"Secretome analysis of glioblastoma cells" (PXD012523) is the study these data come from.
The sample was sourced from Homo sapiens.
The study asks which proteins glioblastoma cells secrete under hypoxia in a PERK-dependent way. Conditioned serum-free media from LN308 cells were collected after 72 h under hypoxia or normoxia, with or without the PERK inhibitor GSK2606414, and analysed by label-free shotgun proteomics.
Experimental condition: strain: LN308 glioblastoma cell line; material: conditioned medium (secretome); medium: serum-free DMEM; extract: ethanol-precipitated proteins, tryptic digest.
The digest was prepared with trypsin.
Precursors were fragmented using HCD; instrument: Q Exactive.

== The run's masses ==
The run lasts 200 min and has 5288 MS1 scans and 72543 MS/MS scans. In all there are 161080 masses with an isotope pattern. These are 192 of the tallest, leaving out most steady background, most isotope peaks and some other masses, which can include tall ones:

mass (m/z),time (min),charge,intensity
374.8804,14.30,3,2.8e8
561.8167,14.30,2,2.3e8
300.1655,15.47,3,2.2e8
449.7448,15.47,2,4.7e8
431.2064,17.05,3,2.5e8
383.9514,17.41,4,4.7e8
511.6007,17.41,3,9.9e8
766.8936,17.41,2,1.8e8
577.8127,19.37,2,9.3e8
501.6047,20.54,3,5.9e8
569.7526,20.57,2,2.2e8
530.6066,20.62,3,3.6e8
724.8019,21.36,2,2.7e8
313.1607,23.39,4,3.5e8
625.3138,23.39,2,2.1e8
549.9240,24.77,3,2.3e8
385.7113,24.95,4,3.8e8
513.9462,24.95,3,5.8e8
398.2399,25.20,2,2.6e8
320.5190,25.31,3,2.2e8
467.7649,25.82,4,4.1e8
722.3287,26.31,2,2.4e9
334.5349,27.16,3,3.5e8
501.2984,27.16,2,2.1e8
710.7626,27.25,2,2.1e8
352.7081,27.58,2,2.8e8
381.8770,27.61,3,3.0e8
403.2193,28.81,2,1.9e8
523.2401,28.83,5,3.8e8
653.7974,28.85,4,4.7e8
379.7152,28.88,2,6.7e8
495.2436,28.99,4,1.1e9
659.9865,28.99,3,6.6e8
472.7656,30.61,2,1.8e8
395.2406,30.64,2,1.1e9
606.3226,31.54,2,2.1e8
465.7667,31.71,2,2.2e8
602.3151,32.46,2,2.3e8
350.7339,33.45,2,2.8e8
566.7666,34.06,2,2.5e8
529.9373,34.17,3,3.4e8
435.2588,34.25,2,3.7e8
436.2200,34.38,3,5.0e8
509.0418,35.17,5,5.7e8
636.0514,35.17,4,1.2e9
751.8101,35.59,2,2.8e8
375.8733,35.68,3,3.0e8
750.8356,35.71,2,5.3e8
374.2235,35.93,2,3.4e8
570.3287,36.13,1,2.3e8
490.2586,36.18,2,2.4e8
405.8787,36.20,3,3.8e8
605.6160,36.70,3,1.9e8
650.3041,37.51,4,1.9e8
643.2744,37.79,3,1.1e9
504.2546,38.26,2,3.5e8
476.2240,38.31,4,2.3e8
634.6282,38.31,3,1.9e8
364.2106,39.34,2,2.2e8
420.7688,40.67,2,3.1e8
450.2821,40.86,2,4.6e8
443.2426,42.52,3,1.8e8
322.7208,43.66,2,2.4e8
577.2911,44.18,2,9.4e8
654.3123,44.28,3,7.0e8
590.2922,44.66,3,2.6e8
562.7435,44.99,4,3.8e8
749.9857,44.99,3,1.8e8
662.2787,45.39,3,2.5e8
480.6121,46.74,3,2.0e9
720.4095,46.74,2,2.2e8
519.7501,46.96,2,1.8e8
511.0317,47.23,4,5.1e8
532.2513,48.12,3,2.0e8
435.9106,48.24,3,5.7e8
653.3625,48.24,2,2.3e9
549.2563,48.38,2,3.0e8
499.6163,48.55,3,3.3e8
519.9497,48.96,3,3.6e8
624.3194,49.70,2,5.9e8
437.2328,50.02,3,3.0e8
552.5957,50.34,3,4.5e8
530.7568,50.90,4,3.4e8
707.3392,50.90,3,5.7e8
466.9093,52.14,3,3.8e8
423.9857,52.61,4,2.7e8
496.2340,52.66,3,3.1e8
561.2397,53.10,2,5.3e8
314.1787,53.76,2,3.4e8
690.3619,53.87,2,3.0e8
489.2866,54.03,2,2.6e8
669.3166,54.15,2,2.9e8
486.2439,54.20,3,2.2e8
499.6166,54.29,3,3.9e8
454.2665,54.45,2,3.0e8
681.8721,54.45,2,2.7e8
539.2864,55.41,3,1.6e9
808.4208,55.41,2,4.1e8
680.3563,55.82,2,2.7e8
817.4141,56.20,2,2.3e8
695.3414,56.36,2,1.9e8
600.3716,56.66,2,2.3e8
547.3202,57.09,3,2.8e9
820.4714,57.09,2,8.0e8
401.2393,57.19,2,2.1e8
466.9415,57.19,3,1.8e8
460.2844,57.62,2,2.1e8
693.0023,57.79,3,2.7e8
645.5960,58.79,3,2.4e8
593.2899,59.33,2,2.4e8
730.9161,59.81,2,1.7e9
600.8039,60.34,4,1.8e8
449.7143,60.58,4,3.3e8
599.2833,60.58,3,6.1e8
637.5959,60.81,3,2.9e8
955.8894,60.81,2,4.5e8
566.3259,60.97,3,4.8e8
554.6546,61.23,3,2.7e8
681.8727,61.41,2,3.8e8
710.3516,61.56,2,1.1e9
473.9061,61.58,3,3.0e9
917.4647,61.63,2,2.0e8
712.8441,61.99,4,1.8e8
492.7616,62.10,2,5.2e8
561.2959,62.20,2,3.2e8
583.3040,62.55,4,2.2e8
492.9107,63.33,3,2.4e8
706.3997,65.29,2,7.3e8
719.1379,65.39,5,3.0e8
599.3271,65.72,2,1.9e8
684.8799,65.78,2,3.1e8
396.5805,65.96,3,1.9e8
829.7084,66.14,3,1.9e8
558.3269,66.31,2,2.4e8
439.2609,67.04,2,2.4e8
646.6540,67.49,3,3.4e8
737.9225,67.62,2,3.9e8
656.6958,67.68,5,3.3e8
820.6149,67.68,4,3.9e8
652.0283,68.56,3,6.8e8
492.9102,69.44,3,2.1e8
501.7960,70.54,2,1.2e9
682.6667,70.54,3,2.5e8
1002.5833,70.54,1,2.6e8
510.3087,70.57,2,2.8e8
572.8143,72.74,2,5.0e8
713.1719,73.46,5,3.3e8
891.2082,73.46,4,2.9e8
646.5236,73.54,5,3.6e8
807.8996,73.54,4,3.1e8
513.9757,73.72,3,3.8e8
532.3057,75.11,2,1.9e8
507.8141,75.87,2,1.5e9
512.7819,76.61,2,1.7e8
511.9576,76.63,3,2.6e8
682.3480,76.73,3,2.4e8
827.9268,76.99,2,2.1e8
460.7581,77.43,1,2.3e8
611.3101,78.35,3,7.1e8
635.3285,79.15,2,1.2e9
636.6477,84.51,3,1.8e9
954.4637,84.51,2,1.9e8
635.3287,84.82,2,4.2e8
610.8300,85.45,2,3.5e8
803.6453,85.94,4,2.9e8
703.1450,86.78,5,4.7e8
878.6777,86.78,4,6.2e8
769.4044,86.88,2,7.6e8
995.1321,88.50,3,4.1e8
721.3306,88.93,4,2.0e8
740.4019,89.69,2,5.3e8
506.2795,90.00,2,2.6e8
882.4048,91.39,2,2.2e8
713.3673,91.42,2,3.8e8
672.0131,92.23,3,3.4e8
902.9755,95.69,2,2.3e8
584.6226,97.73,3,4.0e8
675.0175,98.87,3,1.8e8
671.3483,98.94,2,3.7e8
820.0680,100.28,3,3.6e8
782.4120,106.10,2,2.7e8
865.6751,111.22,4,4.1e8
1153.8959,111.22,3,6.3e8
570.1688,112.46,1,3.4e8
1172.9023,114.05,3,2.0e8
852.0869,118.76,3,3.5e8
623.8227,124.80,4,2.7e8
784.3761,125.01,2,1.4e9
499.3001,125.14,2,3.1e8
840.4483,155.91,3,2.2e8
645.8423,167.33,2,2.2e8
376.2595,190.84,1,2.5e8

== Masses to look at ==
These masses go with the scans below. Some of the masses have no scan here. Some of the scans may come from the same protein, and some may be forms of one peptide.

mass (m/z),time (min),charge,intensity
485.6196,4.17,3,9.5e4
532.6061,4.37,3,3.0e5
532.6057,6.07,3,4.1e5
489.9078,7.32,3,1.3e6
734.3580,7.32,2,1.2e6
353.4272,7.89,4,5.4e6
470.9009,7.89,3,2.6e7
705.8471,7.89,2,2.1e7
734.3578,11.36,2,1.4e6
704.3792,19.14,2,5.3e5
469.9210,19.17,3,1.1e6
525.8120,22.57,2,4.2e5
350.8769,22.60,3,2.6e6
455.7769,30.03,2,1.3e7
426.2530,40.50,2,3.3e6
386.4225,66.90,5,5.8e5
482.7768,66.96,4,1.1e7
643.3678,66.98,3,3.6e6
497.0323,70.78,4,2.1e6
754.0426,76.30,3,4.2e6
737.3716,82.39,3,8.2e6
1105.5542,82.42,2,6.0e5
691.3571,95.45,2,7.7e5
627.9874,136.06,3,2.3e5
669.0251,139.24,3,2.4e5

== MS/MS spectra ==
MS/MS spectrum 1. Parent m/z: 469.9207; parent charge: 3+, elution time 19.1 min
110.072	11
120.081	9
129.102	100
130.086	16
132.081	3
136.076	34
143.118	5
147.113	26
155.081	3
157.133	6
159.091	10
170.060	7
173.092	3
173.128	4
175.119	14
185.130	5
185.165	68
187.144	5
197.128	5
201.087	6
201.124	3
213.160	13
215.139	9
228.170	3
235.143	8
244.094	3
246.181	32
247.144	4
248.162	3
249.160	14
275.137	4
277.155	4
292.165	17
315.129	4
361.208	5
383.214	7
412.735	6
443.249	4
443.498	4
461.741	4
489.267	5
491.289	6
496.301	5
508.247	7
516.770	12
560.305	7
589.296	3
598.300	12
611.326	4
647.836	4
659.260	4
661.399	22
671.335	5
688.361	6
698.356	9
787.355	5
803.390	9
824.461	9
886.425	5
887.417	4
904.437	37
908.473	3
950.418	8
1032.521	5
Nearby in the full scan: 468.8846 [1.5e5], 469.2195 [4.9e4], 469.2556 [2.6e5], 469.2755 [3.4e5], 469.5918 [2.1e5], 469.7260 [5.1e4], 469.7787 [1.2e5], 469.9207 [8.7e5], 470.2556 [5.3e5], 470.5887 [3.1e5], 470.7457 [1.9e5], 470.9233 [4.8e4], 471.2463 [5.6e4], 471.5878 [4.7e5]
Best candidate: LVYKTDQAQDVK (confidence 0.99)
Assigned peaks: 129.102 -> y1-H2O, 185.165 -> a2, 904.437 -> y8, 136.076 -> Imm-Y, 246.181 -> y2, 147.113 -> y1, 292.165 -> int YK, 130.086 -> y1-NH3, 213.160 -> b2, 598.300 -> y10^2+, 516.770 -> y9^2+, 803.390 -> y7, 560.305 -> y5, 688.361 -> y6, 886.425 -> y8-H2O, 671.335 -> y6-NH3, 361.208 -> y3, 489.267 -> y4, 887.417 -> y8-NH3, 315.129 -> int DQA, 647.836 -> y11^2+, 228.170 -> y2-H2O, 244.094 -> int DQ, 589.296 -> y10-H2O^2+

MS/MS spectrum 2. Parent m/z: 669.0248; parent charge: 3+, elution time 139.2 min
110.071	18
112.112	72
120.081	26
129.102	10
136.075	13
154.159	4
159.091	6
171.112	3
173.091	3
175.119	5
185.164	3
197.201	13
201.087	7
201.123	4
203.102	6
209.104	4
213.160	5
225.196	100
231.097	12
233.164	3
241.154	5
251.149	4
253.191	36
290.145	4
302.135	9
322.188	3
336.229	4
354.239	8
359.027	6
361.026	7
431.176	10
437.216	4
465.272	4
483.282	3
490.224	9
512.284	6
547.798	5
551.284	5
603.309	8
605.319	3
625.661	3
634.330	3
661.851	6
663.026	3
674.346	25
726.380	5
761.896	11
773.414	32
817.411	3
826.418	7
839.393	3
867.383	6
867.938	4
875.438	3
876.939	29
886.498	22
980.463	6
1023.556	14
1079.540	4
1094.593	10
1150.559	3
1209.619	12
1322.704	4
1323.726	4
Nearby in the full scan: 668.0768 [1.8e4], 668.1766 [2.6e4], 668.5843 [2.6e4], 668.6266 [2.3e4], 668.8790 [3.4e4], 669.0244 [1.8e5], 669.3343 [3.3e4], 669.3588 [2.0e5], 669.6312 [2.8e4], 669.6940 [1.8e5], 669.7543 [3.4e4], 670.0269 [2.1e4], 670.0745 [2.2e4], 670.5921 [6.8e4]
Best candidate: (+26)-ILTEAEIDAHLVALAERD (confidence 0.80); else something unlisted (confidence 0.20)
Assigned peaks: 225.196 -> a2, 112.112 -> a1, 253.191 -> b2, 773.414 -> y7, 876.939 -> y16^2+, 674.346 -> y6, 886.498 -> y8, 110.071 -> Imm-H, 1023.556 -> y9, 1209.619 -> y11, 231.097 -> int TE, 761.896 -> y14^2+, 1094.593 -> y10, 431.176 -> int TEAE, 490.224 -> y4, 302.135 -> int TEA, 603.309 -> y5, 354.239 -> b3, 201.087 -> int EA, 826.418 -> y15^2+, 512.284 -> y9^2+, 203.102 -> int TE-CO, 661.851 -> y12^2+, 213.160 -> int LV, 726.380 -> y13^2+, 547.798 -> y10^2+, 551.284 -> b10-H2O^2+, 209.104 -> int AH, 290.145 -> y2, 336.229 -> b3-H2O, 1322.704 -> y12, 465.272 -> b4-H2O, 867.938 -> y16-H2O^2+, 437.216 -> int IDAH, 251.149 -> int HL, 185.164 -> int LV-CO, 663.026 -> p-H2O^3+, 483.282 -> b4, 171.112 -> int VA, 173.091 -> int EA-CO, 322.188 -> int AHL, 605.319 -> y11^2+, 817.411 -> y15-H2O^2+

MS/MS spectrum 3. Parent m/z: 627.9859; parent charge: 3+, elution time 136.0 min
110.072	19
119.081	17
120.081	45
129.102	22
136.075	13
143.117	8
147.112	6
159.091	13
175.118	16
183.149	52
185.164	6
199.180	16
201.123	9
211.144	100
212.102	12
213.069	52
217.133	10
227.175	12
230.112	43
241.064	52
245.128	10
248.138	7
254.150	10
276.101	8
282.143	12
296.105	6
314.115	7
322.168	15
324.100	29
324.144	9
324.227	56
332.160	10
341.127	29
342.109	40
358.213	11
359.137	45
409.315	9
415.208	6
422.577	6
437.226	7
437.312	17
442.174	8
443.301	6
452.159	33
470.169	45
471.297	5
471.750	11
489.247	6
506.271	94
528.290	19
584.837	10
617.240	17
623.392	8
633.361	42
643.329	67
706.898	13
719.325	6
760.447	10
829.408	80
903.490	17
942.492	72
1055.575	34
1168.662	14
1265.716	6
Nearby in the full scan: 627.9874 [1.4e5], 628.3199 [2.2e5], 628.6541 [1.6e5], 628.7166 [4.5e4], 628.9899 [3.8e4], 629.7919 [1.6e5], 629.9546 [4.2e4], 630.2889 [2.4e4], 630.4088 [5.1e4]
Best candidate: C(cam)PTQ(-nh3)FPLILWHPYAR (confidence 0.70); else something unlisted (confidence 0.30)
Assigned peaks: 211.144 -> int PL, 506.271 -> y4, 829.408 -> y6, 942.492 -> y7, 643.329 -> y5, 324.227 -> int PLI, 183.149 -> int PL-CO, 470.169 -> b4, 120.081 -> Imm-F, 359.137 -> b3, 633.361 -> y10^2+, 1055.575 -> y8, 452.159 -> b4-H2O, 341.127 -> b3-H2O, 110.072 -> Imm-H, 528.290 -> y8^2+, 437.312 -> int PLIL, 617.240 -> b5, 175.118 -> y1, 199.180 -> int LI-CO, 322.168 -> y5^2+, 1168.662 -> y9, 159.091 -> Imm-W, 136.075 -> Imm-Y, 706.898 -> y11^2+, 227.175 -> int LI, 471.750 -> y7^2+, 358.213 -> int FPL, 332.160 -> int PYA, 584.837 -> y9^2+, 760.447 -> int PLILWH, 245.128 -> y4-NH3^2+, 324.144 -> int WH, 442.174 -> a4, 623.392 -> int PLILW, 437.226 -> int LWH, 1265.716 -> y10, 489.247 -> y4-NH3, 415.208 -> y6^2+, 471.297 -> int FPLI

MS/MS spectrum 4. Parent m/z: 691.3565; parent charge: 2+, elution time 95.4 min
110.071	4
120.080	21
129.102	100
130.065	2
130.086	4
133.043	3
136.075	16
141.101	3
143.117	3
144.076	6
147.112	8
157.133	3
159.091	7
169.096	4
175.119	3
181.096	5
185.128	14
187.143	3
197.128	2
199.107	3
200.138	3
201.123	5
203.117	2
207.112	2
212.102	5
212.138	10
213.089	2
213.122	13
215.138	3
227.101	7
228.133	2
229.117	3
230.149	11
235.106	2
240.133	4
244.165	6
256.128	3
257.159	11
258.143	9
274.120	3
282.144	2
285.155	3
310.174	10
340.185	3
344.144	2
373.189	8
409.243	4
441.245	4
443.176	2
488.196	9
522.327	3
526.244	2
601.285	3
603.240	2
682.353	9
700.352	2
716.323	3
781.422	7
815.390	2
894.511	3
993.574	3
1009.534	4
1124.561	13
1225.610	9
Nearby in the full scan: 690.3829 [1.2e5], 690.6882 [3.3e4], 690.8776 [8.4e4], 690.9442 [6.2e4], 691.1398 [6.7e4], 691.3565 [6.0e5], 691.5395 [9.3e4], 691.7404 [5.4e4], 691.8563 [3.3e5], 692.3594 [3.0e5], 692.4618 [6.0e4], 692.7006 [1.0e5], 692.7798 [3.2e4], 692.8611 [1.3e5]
Best candidate: (cam)-VTDDLVC(cam)LVYK (confidence 0.85); else something unlisted (confidence 0.15)
Assigned peaks: 129.102 -> a1, 136.075 -> Imm-Y, 1124.561 -> y9, 230.149 -> a2, 310.174 -> y2, 1225.610 -> y10, 258.143 -> b2, 682.353 -> y5, 488.196 -> b4, 147.112 -> y1, 373.189 -> int LVC(cam), 781.422 -> y6, 201.123 -> int DL-CO, 1009.534 -> y8, 240.133 -> b2-H2O, 409.243 -> y3, 130.086 -> y1-NH3, 522.327 -> y4, 894.511 -> y7, 133.043 -> Imm-C(cam), 601.285 -> b5, 229.117 -> int DL, 274.120 -> int C(cam)L, 700.352 -> b6, 344.144 -> int DDL

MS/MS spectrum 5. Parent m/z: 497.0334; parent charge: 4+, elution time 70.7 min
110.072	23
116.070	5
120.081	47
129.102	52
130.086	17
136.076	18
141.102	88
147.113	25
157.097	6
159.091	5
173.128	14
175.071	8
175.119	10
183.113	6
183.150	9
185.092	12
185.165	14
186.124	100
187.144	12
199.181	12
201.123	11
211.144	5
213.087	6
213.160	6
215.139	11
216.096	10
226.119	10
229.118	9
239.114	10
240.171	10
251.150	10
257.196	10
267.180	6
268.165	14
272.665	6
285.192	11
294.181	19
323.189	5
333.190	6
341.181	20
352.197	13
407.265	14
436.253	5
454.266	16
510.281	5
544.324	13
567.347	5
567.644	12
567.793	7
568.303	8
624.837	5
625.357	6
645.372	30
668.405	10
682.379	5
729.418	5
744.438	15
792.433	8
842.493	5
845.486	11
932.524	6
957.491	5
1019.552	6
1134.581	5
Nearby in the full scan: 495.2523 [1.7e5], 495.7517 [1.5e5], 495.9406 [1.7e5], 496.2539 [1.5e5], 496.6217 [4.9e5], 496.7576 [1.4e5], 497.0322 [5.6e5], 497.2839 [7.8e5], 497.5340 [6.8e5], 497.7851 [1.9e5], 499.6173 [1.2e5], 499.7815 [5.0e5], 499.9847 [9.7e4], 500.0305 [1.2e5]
Best candidate: unidentified

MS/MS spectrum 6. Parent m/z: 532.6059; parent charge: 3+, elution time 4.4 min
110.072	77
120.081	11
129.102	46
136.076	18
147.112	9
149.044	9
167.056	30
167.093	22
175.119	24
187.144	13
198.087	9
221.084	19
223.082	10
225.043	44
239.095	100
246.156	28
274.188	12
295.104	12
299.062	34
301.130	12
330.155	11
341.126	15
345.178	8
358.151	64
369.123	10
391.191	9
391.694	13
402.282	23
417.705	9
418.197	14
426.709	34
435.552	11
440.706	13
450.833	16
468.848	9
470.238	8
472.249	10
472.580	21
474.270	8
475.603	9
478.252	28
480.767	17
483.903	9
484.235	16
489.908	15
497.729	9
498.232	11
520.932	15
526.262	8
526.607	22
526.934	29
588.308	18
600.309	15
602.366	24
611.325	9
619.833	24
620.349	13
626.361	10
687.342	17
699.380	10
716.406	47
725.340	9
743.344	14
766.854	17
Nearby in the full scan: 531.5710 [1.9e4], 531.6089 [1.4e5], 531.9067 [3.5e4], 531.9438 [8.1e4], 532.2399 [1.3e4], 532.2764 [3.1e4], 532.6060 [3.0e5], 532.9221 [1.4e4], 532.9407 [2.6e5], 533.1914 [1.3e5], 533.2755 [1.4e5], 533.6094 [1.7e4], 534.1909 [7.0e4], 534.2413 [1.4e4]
Best candidate: YH(cam)TINGHNAEVRK (confidence 0.45); else (cam)-YHTINGHNAEVRK (confidence 0.25); else something unlisted (confidence 0.30)
Assigned peaks for the first candidate: 110.072 -> Imm-H, 358.151 -> b2, 716.406 -> y6, 129.102 -> y1-H2O, 526.934 -> p-NH3^3+, 478.252 -> y12^3+, 602.366 -> y5, 619.833 -> y11^2+, 402.282 -> y3, 526.607 -> p-H2O^3+, 136.076 -> Imm-Y, 743.344 -> b6, 440.706 -> b7^2+, 330.155 -> a2, 498.232 -> b8^2+ 13C, 699.380 -> y6-NH3, 611.325 -> y11-NH3^2+, 497.729 -> b8^2+, 147.112 -> y1

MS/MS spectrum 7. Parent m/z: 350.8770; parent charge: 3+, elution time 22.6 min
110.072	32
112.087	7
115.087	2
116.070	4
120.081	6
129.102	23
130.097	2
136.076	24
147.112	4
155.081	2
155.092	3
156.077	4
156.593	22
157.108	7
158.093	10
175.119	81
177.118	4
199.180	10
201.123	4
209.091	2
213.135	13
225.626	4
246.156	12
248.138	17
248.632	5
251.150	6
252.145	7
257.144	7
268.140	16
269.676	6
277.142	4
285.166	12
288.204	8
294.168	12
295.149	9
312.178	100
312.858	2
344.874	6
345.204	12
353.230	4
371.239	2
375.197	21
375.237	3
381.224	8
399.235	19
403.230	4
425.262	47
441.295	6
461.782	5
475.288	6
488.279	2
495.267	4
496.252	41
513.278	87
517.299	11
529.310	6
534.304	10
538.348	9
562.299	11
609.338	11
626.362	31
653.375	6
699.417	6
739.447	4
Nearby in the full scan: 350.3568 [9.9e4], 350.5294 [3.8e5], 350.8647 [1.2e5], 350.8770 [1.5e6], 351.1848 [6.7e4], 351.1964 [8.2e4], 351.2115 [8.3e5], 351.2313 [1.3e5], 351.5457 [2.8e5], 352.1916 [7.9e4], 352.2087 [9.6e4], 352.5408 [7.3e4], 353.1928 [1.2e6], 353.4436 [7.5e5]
Best candidate: QRIDLLHR (confidence 0.99)
Assigned peaks: 312.178 -> y2, 513.278 -> b4, 175.119 -> y1, 425.262 -> y3, 496.252 -> b4-NH3, 110.072 -> Imm-H, 626.362 -> b5, 156.593 -> y2^2+, 248.138 -> b4-H2O^2+, 268.140 -> b2-NH3, 213.135 -> y3^2+, 294.168 -> y2-H2O, 285.166 -> b2, 345.204 -> p-NH3^3+, 609.338 -> b5-NH3, 158.093 -> y1-NH3, 295.149 -> y2-NH3, 538.348 -> y4, 381.224 -> b3-NH3, 112.087 -> Imm-R-NH3, 157.108 -> y1-H2O, 257.144 -> b4^2+, 269.676 -> y4^2+, 251.150 -> int LH, 653.375 -> y5, 344.874 -> p-H2O^3+, 248.632 -> b4-NH3^2+, 461.782 -> y7^2+, 739.447 -> b6, 495.267 -> b4-H2O

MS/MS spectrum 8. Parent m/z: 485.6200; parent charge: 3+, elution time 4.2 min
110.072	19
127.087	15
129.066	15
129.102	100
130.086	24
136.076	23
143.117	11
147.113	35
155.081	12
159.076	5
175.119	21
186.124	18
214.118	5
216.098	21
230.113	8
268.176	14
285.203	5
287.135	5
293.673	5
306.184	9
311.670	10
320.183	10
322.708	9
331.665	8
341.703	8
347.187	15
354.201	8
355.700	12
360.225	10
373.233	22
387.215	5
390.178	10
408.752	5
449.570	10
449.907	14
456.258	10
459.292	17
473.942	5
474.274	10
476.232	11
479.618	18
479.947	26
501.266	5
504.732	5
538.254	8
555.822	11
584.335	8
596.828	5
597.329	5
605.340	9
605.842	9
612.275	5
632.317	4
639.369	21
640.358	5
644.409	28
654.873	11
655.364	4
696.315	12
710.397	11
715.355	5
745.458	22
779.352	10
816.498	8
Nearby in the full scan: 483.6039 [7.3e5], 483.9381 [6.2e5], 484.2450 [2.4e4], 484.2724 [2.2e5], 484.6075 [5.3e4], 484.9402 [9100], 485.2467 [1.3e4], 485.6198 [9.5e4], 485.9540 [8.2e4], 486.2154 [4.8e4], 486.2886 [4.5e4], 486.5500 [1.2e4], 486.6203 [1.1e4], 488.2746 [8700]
Best candidate: KRPGAEATGKVNVK (confidence 0.99)
Assigned peaks: 129.102 -> y1-H2O, 147.113 -> y1, 644.409 -> y6, 479.947 -> p-NH3^3+, 130.086 -> y1-NH3, 373.233 -> y7^2+, 745.458 -> y7, 479.618 -> p-H2O^3+, 186.124 -> int GK, 459.292 -> y4, 347.187 -> b7-NH3^2+, 129.066 -> int GA, 127.087 -> int PG-CO, 268.176 -> b2-NH3, 155.081 -> int PG, 355.700 -> b7^2+, 710.397 -> b7, 654.873 -> b13^2+, 320.183 -> b6^2+, 360.225 -> y3, 311.670 -> b6-NH3^2+, 322.708 -> y6^2+, 605.842 -> b12^2+ 13C, 605.340 -> b12^2+, 816.498 -> y8, 230.113 -> int ATG, 597.329 -> b12-NH3^2+ 13C, 596.828 -> b12-NH3^2+, 285.203 -> b2, 214.118 -> int VN, 408.752 -> y8^2+, 159.076 -> int TG, 655.364 -> y13-NH3^2+

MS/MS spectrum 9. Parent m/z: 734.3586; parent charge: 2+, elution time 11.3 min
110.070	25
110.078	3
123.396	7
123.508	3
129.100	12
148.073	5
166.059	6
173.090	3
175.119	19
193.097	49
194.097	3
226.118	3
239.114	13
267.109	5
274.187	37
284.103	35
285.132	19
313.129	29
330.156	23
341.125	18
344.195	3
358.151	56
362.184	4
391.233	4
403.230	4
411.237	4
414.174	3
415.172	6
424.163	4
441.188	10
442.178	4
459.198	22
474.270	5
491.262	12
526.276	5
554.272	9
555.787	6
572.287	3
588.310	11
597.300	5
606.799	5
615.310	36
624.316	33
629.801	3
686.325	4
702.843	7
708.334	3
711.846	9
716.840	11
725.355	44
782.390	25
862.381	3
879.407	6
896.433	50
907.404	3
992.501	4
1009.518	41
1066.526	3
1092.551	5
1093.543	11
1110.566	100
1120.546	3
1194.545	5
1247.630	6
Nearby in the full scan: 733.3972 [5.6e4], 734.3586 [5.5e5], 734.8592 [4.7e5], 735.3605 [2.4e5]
Best candidate: (cam)-YHTINGHNAEVR (confidence 0.75); else something unlisted (confidence 0.25)
Assigned peaks: 1110.566 -> y10, 358.151 -> b2, 896.433 -> y8, 193.097 -> a1, 1009.518 -> y9, 274.187 -> y2, 615.310 -> y11-H2O^2+, 624.316 -> y11^2+, 110.070 -> Imm-H, 782.390 -> y7, 330.156 -> a2, 459.198 -> b3, 175.119 -> y1, 239.114 -> int HT, 1093.543 -> y10-NH3, 588.310 -> y5, 441.188 -> b3-H2O, 554.272 -> b4-H2O, 555.787 -> y10^2+, 1247.630 -> y11, 879.407 -> y8-NH3, 1092.551 -> y10-H2O, 474.270 -> y4, 403.230 -> y3, 686.325 -> b5, 572.287 -> b4

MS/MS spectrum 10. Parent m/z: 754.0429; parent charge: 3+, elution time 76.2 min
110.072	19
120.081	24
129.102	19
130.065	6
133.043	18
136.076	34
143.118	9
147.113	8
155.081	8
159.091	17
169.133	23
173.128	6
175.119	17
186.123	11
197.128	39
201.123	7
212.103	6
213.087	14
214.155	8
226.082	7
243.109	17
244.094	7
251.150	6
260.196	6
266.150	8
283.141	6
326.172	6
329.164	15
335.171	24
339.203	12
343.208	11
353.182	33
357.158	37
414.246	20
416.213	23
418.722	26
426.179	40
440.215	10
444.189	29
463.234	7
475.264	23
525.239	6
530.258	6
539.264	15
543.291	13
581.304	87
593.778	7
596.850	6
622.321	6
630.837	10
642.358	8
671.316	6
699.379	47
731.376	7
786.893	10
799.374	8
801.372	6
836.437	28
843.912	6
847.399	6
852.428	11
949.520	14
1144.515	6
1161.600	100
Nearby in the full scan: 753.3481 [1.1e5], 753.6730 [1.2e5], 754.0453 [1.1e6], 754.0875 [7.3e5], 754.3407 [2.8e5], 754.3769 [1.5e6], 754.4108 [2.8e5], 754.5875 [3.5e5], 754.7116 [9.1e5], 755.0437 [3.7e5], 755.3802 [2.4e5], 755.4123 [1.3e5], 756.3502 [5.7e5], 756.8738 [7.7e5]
Best candidate: (+26)-LGC(cam)SLNQNSVPDIHGVEAPAR (confidence 0.90)
Assigned peaks: 1161.600 -> y11, 581.304 -> y11^2+, 699.379 -> y7, 426.179 -> b4-H2O, 197.128 -> b2, 357.158 -> b3, 444.189 -> b4, 836.437 -> y8, 418.722 -> y8^2+, 169.133 -> a2, 475.264 -> y9^2+, 414.246 -> y4, 110.072 -> Imm-H, 133.043 -> Imm-C(cam), 175.119 -> y1, 243.109 -> int NQ, 539.264 -> b5-H2O, 329.164 -> a3, 213.087 -> int PD, 949.520 -> y9, 543.291 -> y5, 852.428 -> y16^2+, 343.208 -> y3, 786.893 -> y15-NH3^2+, 630.837 -> y12^2+, 642.358 -> y6, 799.374 -> b7, 731.376 -> y14^2+, 201.123 -> int SL, 622.321 -> y12-NH3^2+, 671.316 -> b6, 326.172 -> int PDI, 251.150 -> int IH, 801.372 -> b15-NH3^2+, 843.912 -> y16-NH3^2+, 173.128 -> int SL-CO

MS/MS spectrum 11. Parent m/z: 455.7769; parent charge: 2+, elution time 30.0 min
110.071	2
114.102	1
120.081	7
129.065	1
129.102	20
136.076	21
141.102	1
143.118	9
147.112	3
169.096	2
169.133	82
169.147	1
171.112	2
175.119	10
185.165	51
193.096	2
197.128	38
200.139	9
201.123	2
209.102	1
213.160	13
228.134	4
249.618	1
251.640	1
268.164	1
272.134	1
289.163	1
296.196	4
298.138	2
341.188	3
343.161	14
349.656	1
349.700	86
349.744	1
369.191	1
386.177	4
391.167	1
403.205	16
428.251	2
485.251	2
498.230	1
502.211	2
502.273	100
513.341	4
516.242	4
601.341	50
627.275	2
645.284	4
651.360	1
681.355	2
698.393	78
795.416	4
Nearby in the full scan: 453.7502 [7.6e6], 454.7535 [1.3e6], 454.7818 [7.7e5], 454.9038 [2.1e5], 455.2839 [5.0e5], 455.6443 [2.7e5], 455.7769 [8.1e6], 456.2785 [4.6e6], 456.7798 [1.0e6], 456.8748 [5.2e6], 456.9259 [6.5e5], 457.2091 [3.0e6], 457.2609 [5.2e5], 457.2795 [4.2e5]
Best candidate: LVPVVNNR (confidence 0.99)
Assigned peaks: 502.273 -> y4, 349.700 -> y6^2+, 169.133 -> int VP-CO, 698.393 -> y6, 185.165 -> a2, 601.341 -> y5, 197.128 -> int VP, 403.205 -> y3, 213.160 -> b2, 175.119 -> y1, 386.177 -> y3-NH3, 296.196 -> int VPV, 341.188 -> y6-NH3^2+, 485.251 -> y4-NH3, 289.163 -> y2, 272.134 -> y2-NH3, 251.640 -> y4^2+

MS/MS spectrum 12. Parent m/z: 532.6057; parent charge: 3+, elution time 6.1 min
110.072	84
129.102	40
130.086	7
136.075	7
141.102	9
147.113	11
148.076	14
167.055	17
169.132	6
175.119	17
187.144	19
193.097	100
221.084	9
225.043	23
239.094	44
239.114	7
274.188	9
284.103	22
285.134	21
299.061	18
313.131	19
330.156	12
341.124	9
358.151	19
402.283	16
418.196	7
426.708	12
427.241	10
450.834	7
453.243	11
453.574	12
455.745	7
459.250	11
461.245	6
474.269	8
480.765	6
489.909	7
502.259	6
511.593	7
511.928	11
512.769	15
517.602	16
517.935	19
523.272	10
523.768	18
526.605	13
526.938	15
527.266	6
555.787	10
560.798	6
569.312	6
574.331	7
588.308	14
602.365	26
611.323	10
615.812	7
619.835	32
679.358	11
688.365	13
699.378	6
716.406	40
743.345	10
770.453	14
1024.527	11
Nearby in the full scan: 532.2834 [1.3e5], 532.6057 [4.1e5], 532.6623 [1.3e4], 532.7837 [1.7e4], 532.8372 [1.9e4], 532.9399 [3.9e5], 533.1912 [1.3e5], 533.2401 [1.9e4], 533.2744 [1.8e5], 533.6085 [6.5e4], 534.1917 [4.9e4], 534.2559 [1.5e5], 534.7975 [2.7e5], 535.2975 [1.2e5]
Best candidate: (cam)-YHTINGHNAEVRK (confidence 0.80); else YH(cam)TINGHNAEVRK (confidence 0.05); else something unlisted (confidence 0.15)
Assigned peaks for the first candidate: 193.097 -> a1, 110.072 -> Imm-H, 129.102 -> y1-H2O, 716.406 -> y6, 619.835 -> y11^2+, 602.365 -> y5, 358.151 -> b2, 402.283 -> y3, 526.938 -> p-NH3^3+, 512.769 -> y9^2+, 688.365 -> y12^2+, 526.605 -> p-H2O^3+, 330.156 -> a2, 679.358 -> y12-H2O^2+, 1024.527 -> y9, 147.113 -> y1, 611.323 -> y11-NH3^2+, 427.241 -> y7^2+, 743.345 -> b6, 239.114 -> int HT, 130.086 -> y1-NH3, 136.075 -> Imm-Y, 455.745 -> y8^2+, 560.798 -> y10-NH3^2+, 569.312 -> y10^2+, 699.378 -> y6-NH3

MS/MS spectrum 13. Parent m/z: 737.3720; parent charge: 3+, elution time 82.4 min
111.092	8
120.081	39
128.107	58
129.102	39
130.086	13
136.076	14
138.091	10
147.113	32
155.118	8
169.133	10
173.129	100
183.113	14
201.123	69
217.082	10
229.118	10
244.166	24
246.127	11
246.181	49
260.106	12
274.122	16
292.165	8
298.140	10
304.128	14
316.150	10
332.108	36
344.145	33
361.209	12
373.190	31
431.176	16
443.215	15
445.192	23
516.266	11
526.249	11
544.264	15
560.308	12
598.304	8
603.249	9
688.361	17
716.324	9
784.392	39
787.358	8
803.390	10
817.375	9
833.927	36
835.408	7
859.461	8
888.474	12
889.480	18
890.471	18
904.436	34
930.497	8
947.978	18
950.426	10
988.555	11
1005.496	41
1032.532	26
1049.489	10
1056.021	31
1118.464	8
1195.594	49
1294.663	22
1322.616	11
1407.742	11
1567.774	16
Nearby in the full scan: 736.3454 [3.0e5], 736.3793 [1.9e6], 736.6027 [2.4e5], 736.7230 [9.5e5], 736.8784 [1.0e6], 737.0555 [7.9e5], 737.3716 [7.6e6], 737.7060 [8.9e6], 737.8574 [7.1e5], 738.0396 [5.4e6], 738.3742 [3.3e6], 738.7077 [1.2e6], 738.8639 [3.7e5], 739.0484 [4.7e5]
Against scan 1, the neutral mass is about 802.35 Da heavier. Recurring here: scan 1's y1, y2, y3, y5, y6, y7, y8 and y10^2+.
Best candidate: VTDDLVC(cam)LVYKTDQAQDVK (confidence 0.99)
Assigned peaks: 173.129 -> a2, 201.123 -> b2, 246.181 -> y2, 1195.594 -> y10, 1005.496 -> y17^2+, 784.392 -> y13^2+, 129.102 -> y1-H2O, 833.927 -> y14^2+, 332.108 -> int TDD, 904.436 -> y8, 344.145 -> int DDL, 147.113 -> y1, 1056.021 -> y18^2+, 373.190 -> int LVC(cam), 1032.532 -> y9, 445.192 -> int TDDL, 1294.663 -> y11, 947.978 -> y16^2+, 890.471 -> y15^2+, 688.361 -> y6, 431.176 -> b4, 1567.774 -> y13, 274.122 -> int C(cam)L, 544.264 -> b5, 443.215 -> int DDLV, 183.113 -> b2-H2O, 136.076 -> Imm-Y, 130.086 -> y1-NH3, 260.106 -> int VC(cam), 560.308 -> y5, 361.209 -> y3, 516.266 -> a5, 526.249 -> b5-H2O, 246.127 -> int C(cam)L-CO, 298.140 -> b3-H2O, 803.390 -> y7, 316.150 -> b3, 229.118 -> int DL, 217.082 -> int TD, 598.304 -> y10^2+, 292.165 -> int YK

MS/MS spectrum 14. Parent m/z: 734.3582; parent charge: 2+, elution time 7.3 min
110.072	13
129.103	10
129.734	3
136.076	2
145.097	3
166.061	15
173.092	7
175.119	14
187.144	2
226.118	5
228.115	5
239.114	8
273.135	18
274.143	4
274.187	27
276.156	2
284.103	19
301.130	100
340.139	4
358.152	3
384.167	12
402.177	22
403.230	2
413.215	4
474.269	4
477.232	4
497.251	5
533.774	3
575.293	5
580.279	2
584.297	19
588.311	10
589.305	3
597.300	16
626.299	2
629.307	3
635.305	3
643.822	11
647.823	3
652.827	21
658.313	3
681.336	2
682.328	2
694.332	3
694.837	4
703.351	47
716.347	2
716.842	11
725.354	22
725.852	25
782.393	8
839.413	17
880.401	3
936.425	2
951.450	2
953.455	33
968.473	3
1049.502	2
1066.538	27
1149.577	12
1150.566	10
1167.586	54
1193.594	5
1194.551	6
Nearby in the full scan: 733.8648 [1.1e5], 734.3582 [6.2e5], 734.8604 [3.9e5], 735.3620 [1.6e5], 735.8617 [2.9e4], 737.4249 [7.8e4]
Best candidate: YHTINGH(cam)NAEVR (confidence 0.90)
Assigned peaks: 301.130 -> b2, 1167.586 -> y10, 953.455 -> y8, 274.187 -> y2, 1066.538 -> y9, 725.852 -> p-NH3^2+, 402.177 -> b3, 725.354 -> p-H2O^2+, 652.827 -> y11^2+, 584.297 -> y10^2+, 273.135 -> a2, 839.413 -> y7, 175.119 -> y1, 110.072 -> Imm-H, 384.167 -> b3-H2O, 1149.577 -> y10-H2O, 643.822 -> y11-H2O^2+, 588.311 -> y5, 1150.566 -> y10-NH3, 782.393 -> y6, 239.114 -> int HT, 575.293 -> y10-H2O^2+, 497.251 -> b4-H2O, 474.269 -> y4, 477.232 -> y8^2+, 629.307 -> b5, 533.774 -> y9^2+, 880.401 -> b7, 136.076 -> Imm-Y, 936.425 -> y8-NH3, 403.230 -> y3

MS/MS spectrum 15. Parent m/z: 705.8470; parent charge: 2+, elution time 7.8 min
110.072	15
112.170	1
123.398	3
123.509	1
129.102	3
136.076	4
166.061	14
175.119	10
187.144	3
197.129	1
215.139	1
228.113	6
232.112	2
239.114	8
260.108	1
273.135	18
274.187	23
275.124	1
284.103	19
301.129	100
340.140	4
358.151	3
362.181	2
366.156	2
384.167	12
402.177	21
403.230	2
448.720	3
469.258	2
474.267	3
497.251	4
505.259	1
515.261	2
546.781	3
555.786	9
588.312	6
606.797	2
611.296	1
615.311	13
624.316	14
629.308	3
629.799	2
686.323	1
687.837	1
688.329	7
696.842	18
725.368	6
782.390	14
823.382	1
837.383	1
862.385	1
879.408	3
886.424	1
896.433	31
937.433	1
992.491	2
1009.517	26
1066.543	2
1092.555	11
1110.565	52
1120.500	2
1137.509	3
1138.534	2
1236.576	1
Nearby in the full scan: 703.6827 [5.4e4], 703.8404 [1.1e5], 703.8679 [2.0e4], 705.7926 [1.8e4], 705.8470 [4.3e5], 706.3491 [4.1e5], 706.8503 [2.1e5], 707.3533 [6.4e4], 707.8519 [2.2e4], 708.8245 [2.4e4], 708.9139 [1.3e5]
Relative to scan 14, the neutral mass is about 57.02 Da lighter. Shared peaks include that scan's b2, b3, b5, y1, y2, y3, y4 and y5. Moved by the same mass, divided by the ion's charge: that scan's b7 to 823.382, y6 to 725.368, y7 to 782.390, y8 to 896.433, y8^2+ to 448.720.
Best candidate: YHTINGHNAEVR (confidence 0.99)
Assigned peaks: 301.129 -> b2, 1110.565 -> y10, 896.433 -> y8, 1009.517 -> y9, 274.187 -> y2, 402.177 -> b3, 696.842 -> p-H2O^2+, 273.135 -> a2, 110.072 -> Imm-H, 624.316 -> y11^2+, 782.390 -> y7, 615.311 -> y11-H2O^2+, 384.167 -> b3-H2O, 1092.555 -> y10-H2O, 175.119 -> y1, 555.786 -> y10^2+, 239.114 -> int HT, 588.312 -> y5, 725.368 -> y6, 497.251 -> b4-H2O, 136.076 -> Imm-Y, 448.720 -> y8^2+, 1137.509 -> b10, 187.144 -> int TI-CO, 474.267 -> y4, 879.408 -> y8-NH3, 546.781 -> y10-H2O^2+, 629.308 -> b5, 992.491 -> y9-NH3, 403.230 -> y3, 515.261 -> b4, 197.129 -> int TI-H2O, 505.259 -> y9^2+, 611.296 -> b5-H2O, 937.433 -> b8, 823.382 -> b7, 215.139 -> int TI, 686.323 -> b6, 1236.576 -> b11

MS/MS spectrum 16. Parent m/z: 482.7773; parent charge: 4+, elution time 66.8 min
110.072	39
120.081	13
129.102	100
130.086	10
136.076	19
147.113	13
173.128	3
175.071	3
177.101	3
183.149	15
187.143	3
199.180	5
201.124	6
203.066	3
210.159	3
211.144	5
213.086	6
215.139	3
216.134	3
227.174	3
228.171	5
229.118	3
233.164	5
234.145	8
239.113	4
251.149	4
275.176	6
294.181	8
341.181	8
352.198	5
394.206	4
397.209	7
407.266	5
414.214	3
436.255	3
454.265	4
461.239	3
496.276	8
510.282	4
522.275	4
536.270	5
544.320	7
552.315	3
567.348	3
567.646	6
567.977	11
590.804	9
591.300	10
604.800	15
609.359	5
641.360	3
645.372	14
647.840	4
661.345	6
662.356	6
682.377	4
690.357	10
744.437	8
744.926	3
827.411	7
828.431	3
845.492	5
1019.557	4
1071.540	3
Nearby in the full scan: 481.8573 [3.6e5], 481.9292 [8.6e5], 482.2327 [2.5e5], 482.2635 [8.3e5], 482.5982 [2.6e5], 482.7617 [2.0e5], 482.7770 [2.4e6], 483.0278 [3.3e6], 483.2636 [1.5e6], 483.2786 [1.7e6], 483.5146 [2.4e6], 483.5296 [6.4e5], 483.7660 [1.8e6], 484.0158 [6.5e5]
Best candidate: KVPDKLLDSSTVTHLFK (confidence 0.99)
Assigned peaks: 129.102 -> y1-H2O, 110.072 -> Imm-H, 645.372 -> y5, 147.113 -> y1, 120.081 -> Imm-F, 567.977 -> y15^3+ 13C, 130.086 -> y1-NH3, 341.181 -> int PDK, 744.437 -> y6, 294.181 -> y2, 544.320 -> y4, 567.646 -> y15^3+, 352.198 -> int THL, 407.266 -> y3, 845.492 -> y7, 228.171 -> b2, 211.144 -> b2-NH3, 682.377 -> int PDKLLD, 454.265 -> int PDKL, 1019.557 -> y9, 510.282 -> y9^2+, 210.159 -> b2-H2O, 567.348 -> int PDKLL, 744.926 -> y13^2+

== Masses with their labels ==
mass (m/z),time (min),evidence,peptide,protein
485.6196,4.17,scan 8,KRPGAEATGKVNVK,EPHB4
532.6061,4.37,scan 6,YH(cam)TINGHNAEVRK (only a guess),"HNRNPA2B1, if the peptide is right"
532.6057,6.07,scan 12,(cam)-YHTINGHNAEVRK (site uncertain),HNRNPA2B1
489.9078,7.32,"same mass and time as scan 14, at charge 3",YHTINGH(cam)NAEVR,HNRNPA2B1
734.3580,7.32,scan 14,YHTINGH(cam)NAEVR,HNRNPA2B1
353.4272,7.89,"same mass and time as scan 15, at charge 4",YHTINGHNAEVR,HNRNPA2B1
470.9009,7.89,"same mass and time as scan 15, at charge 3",YHTINGHNAEVR,HNRNPA2B1
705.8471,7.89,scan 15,YHTINGHNAEVR,HNRNPA2B1
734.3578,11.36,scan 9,(cam)-YHTINGHNAEVR (uncertain),"HNRNPA2B1, if the peptide is right"
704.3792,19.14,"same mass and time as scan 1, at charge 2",LVYKTDQAQDVK,SRP9
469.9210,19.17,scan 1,LVYKTDQAQDVK,SRP9
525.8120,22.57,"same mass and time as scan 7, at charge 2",QRIDLLHR,DAG1
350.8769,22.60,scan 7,QRIDLLHR,DAG1
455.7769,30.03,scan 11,LVPVVNNR,DAG1
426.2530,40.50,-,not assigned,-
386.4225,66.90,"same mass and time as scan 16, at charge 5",KVPDKLLDSSTVTHLFK,PSMA6
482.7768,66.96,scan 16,KVPDKLLDSSTVTHLFK,PSMA6
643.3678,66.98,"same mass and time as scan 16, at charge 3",KVPDKLLDSSTVTHLFK,PSMA6
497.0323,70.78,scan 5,not assigned,-
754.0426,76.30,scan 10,(+26)-LGC(cam)SLNQNSVPDIHGVEAPAR,DAG1
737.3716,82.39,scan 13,VTDDLVC(cam)LVYKTDQAQDVK,SRP9
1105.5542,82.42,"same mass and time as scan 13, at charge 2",VTDDLVC(cam)LVYKTDQAQDVK,SRP9
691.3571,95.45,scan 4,(cam)-VTDDLVC(cam)LVYK,SRP9
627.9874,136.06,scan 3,C(cam)PTQ(-nh3)FPLILWHPYAR (uncertain),"NIBAN2, if the peptide is right"
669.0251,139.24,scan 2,(+26)-ILTEAEIDAHLVALAERD (uncertain),"PSMA6, if the peptide is right"

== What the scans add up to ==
- Scans 1, 4 and 13: 3 peptides of Signal recognition particle 9 kDa protein (SRP9, P49458). These scans cover residues 42-60 of its 86 residues.
- Scans 7, 10 and 11: 3 peptides of Dystroglycan 1 (DAG1, Q14118). These scans cover residues 206-213, 227-234 and 262-282 of its 895 residues.
- Scans 12, 14 and 15: 2 peptides of Heterogeneous nuclear ribonucleoproteins A2/B1 (HNRNPA2B1, P22626). These scans cover residues 174-186 of its 353 residues. Scans 6 and 9 may belong here too.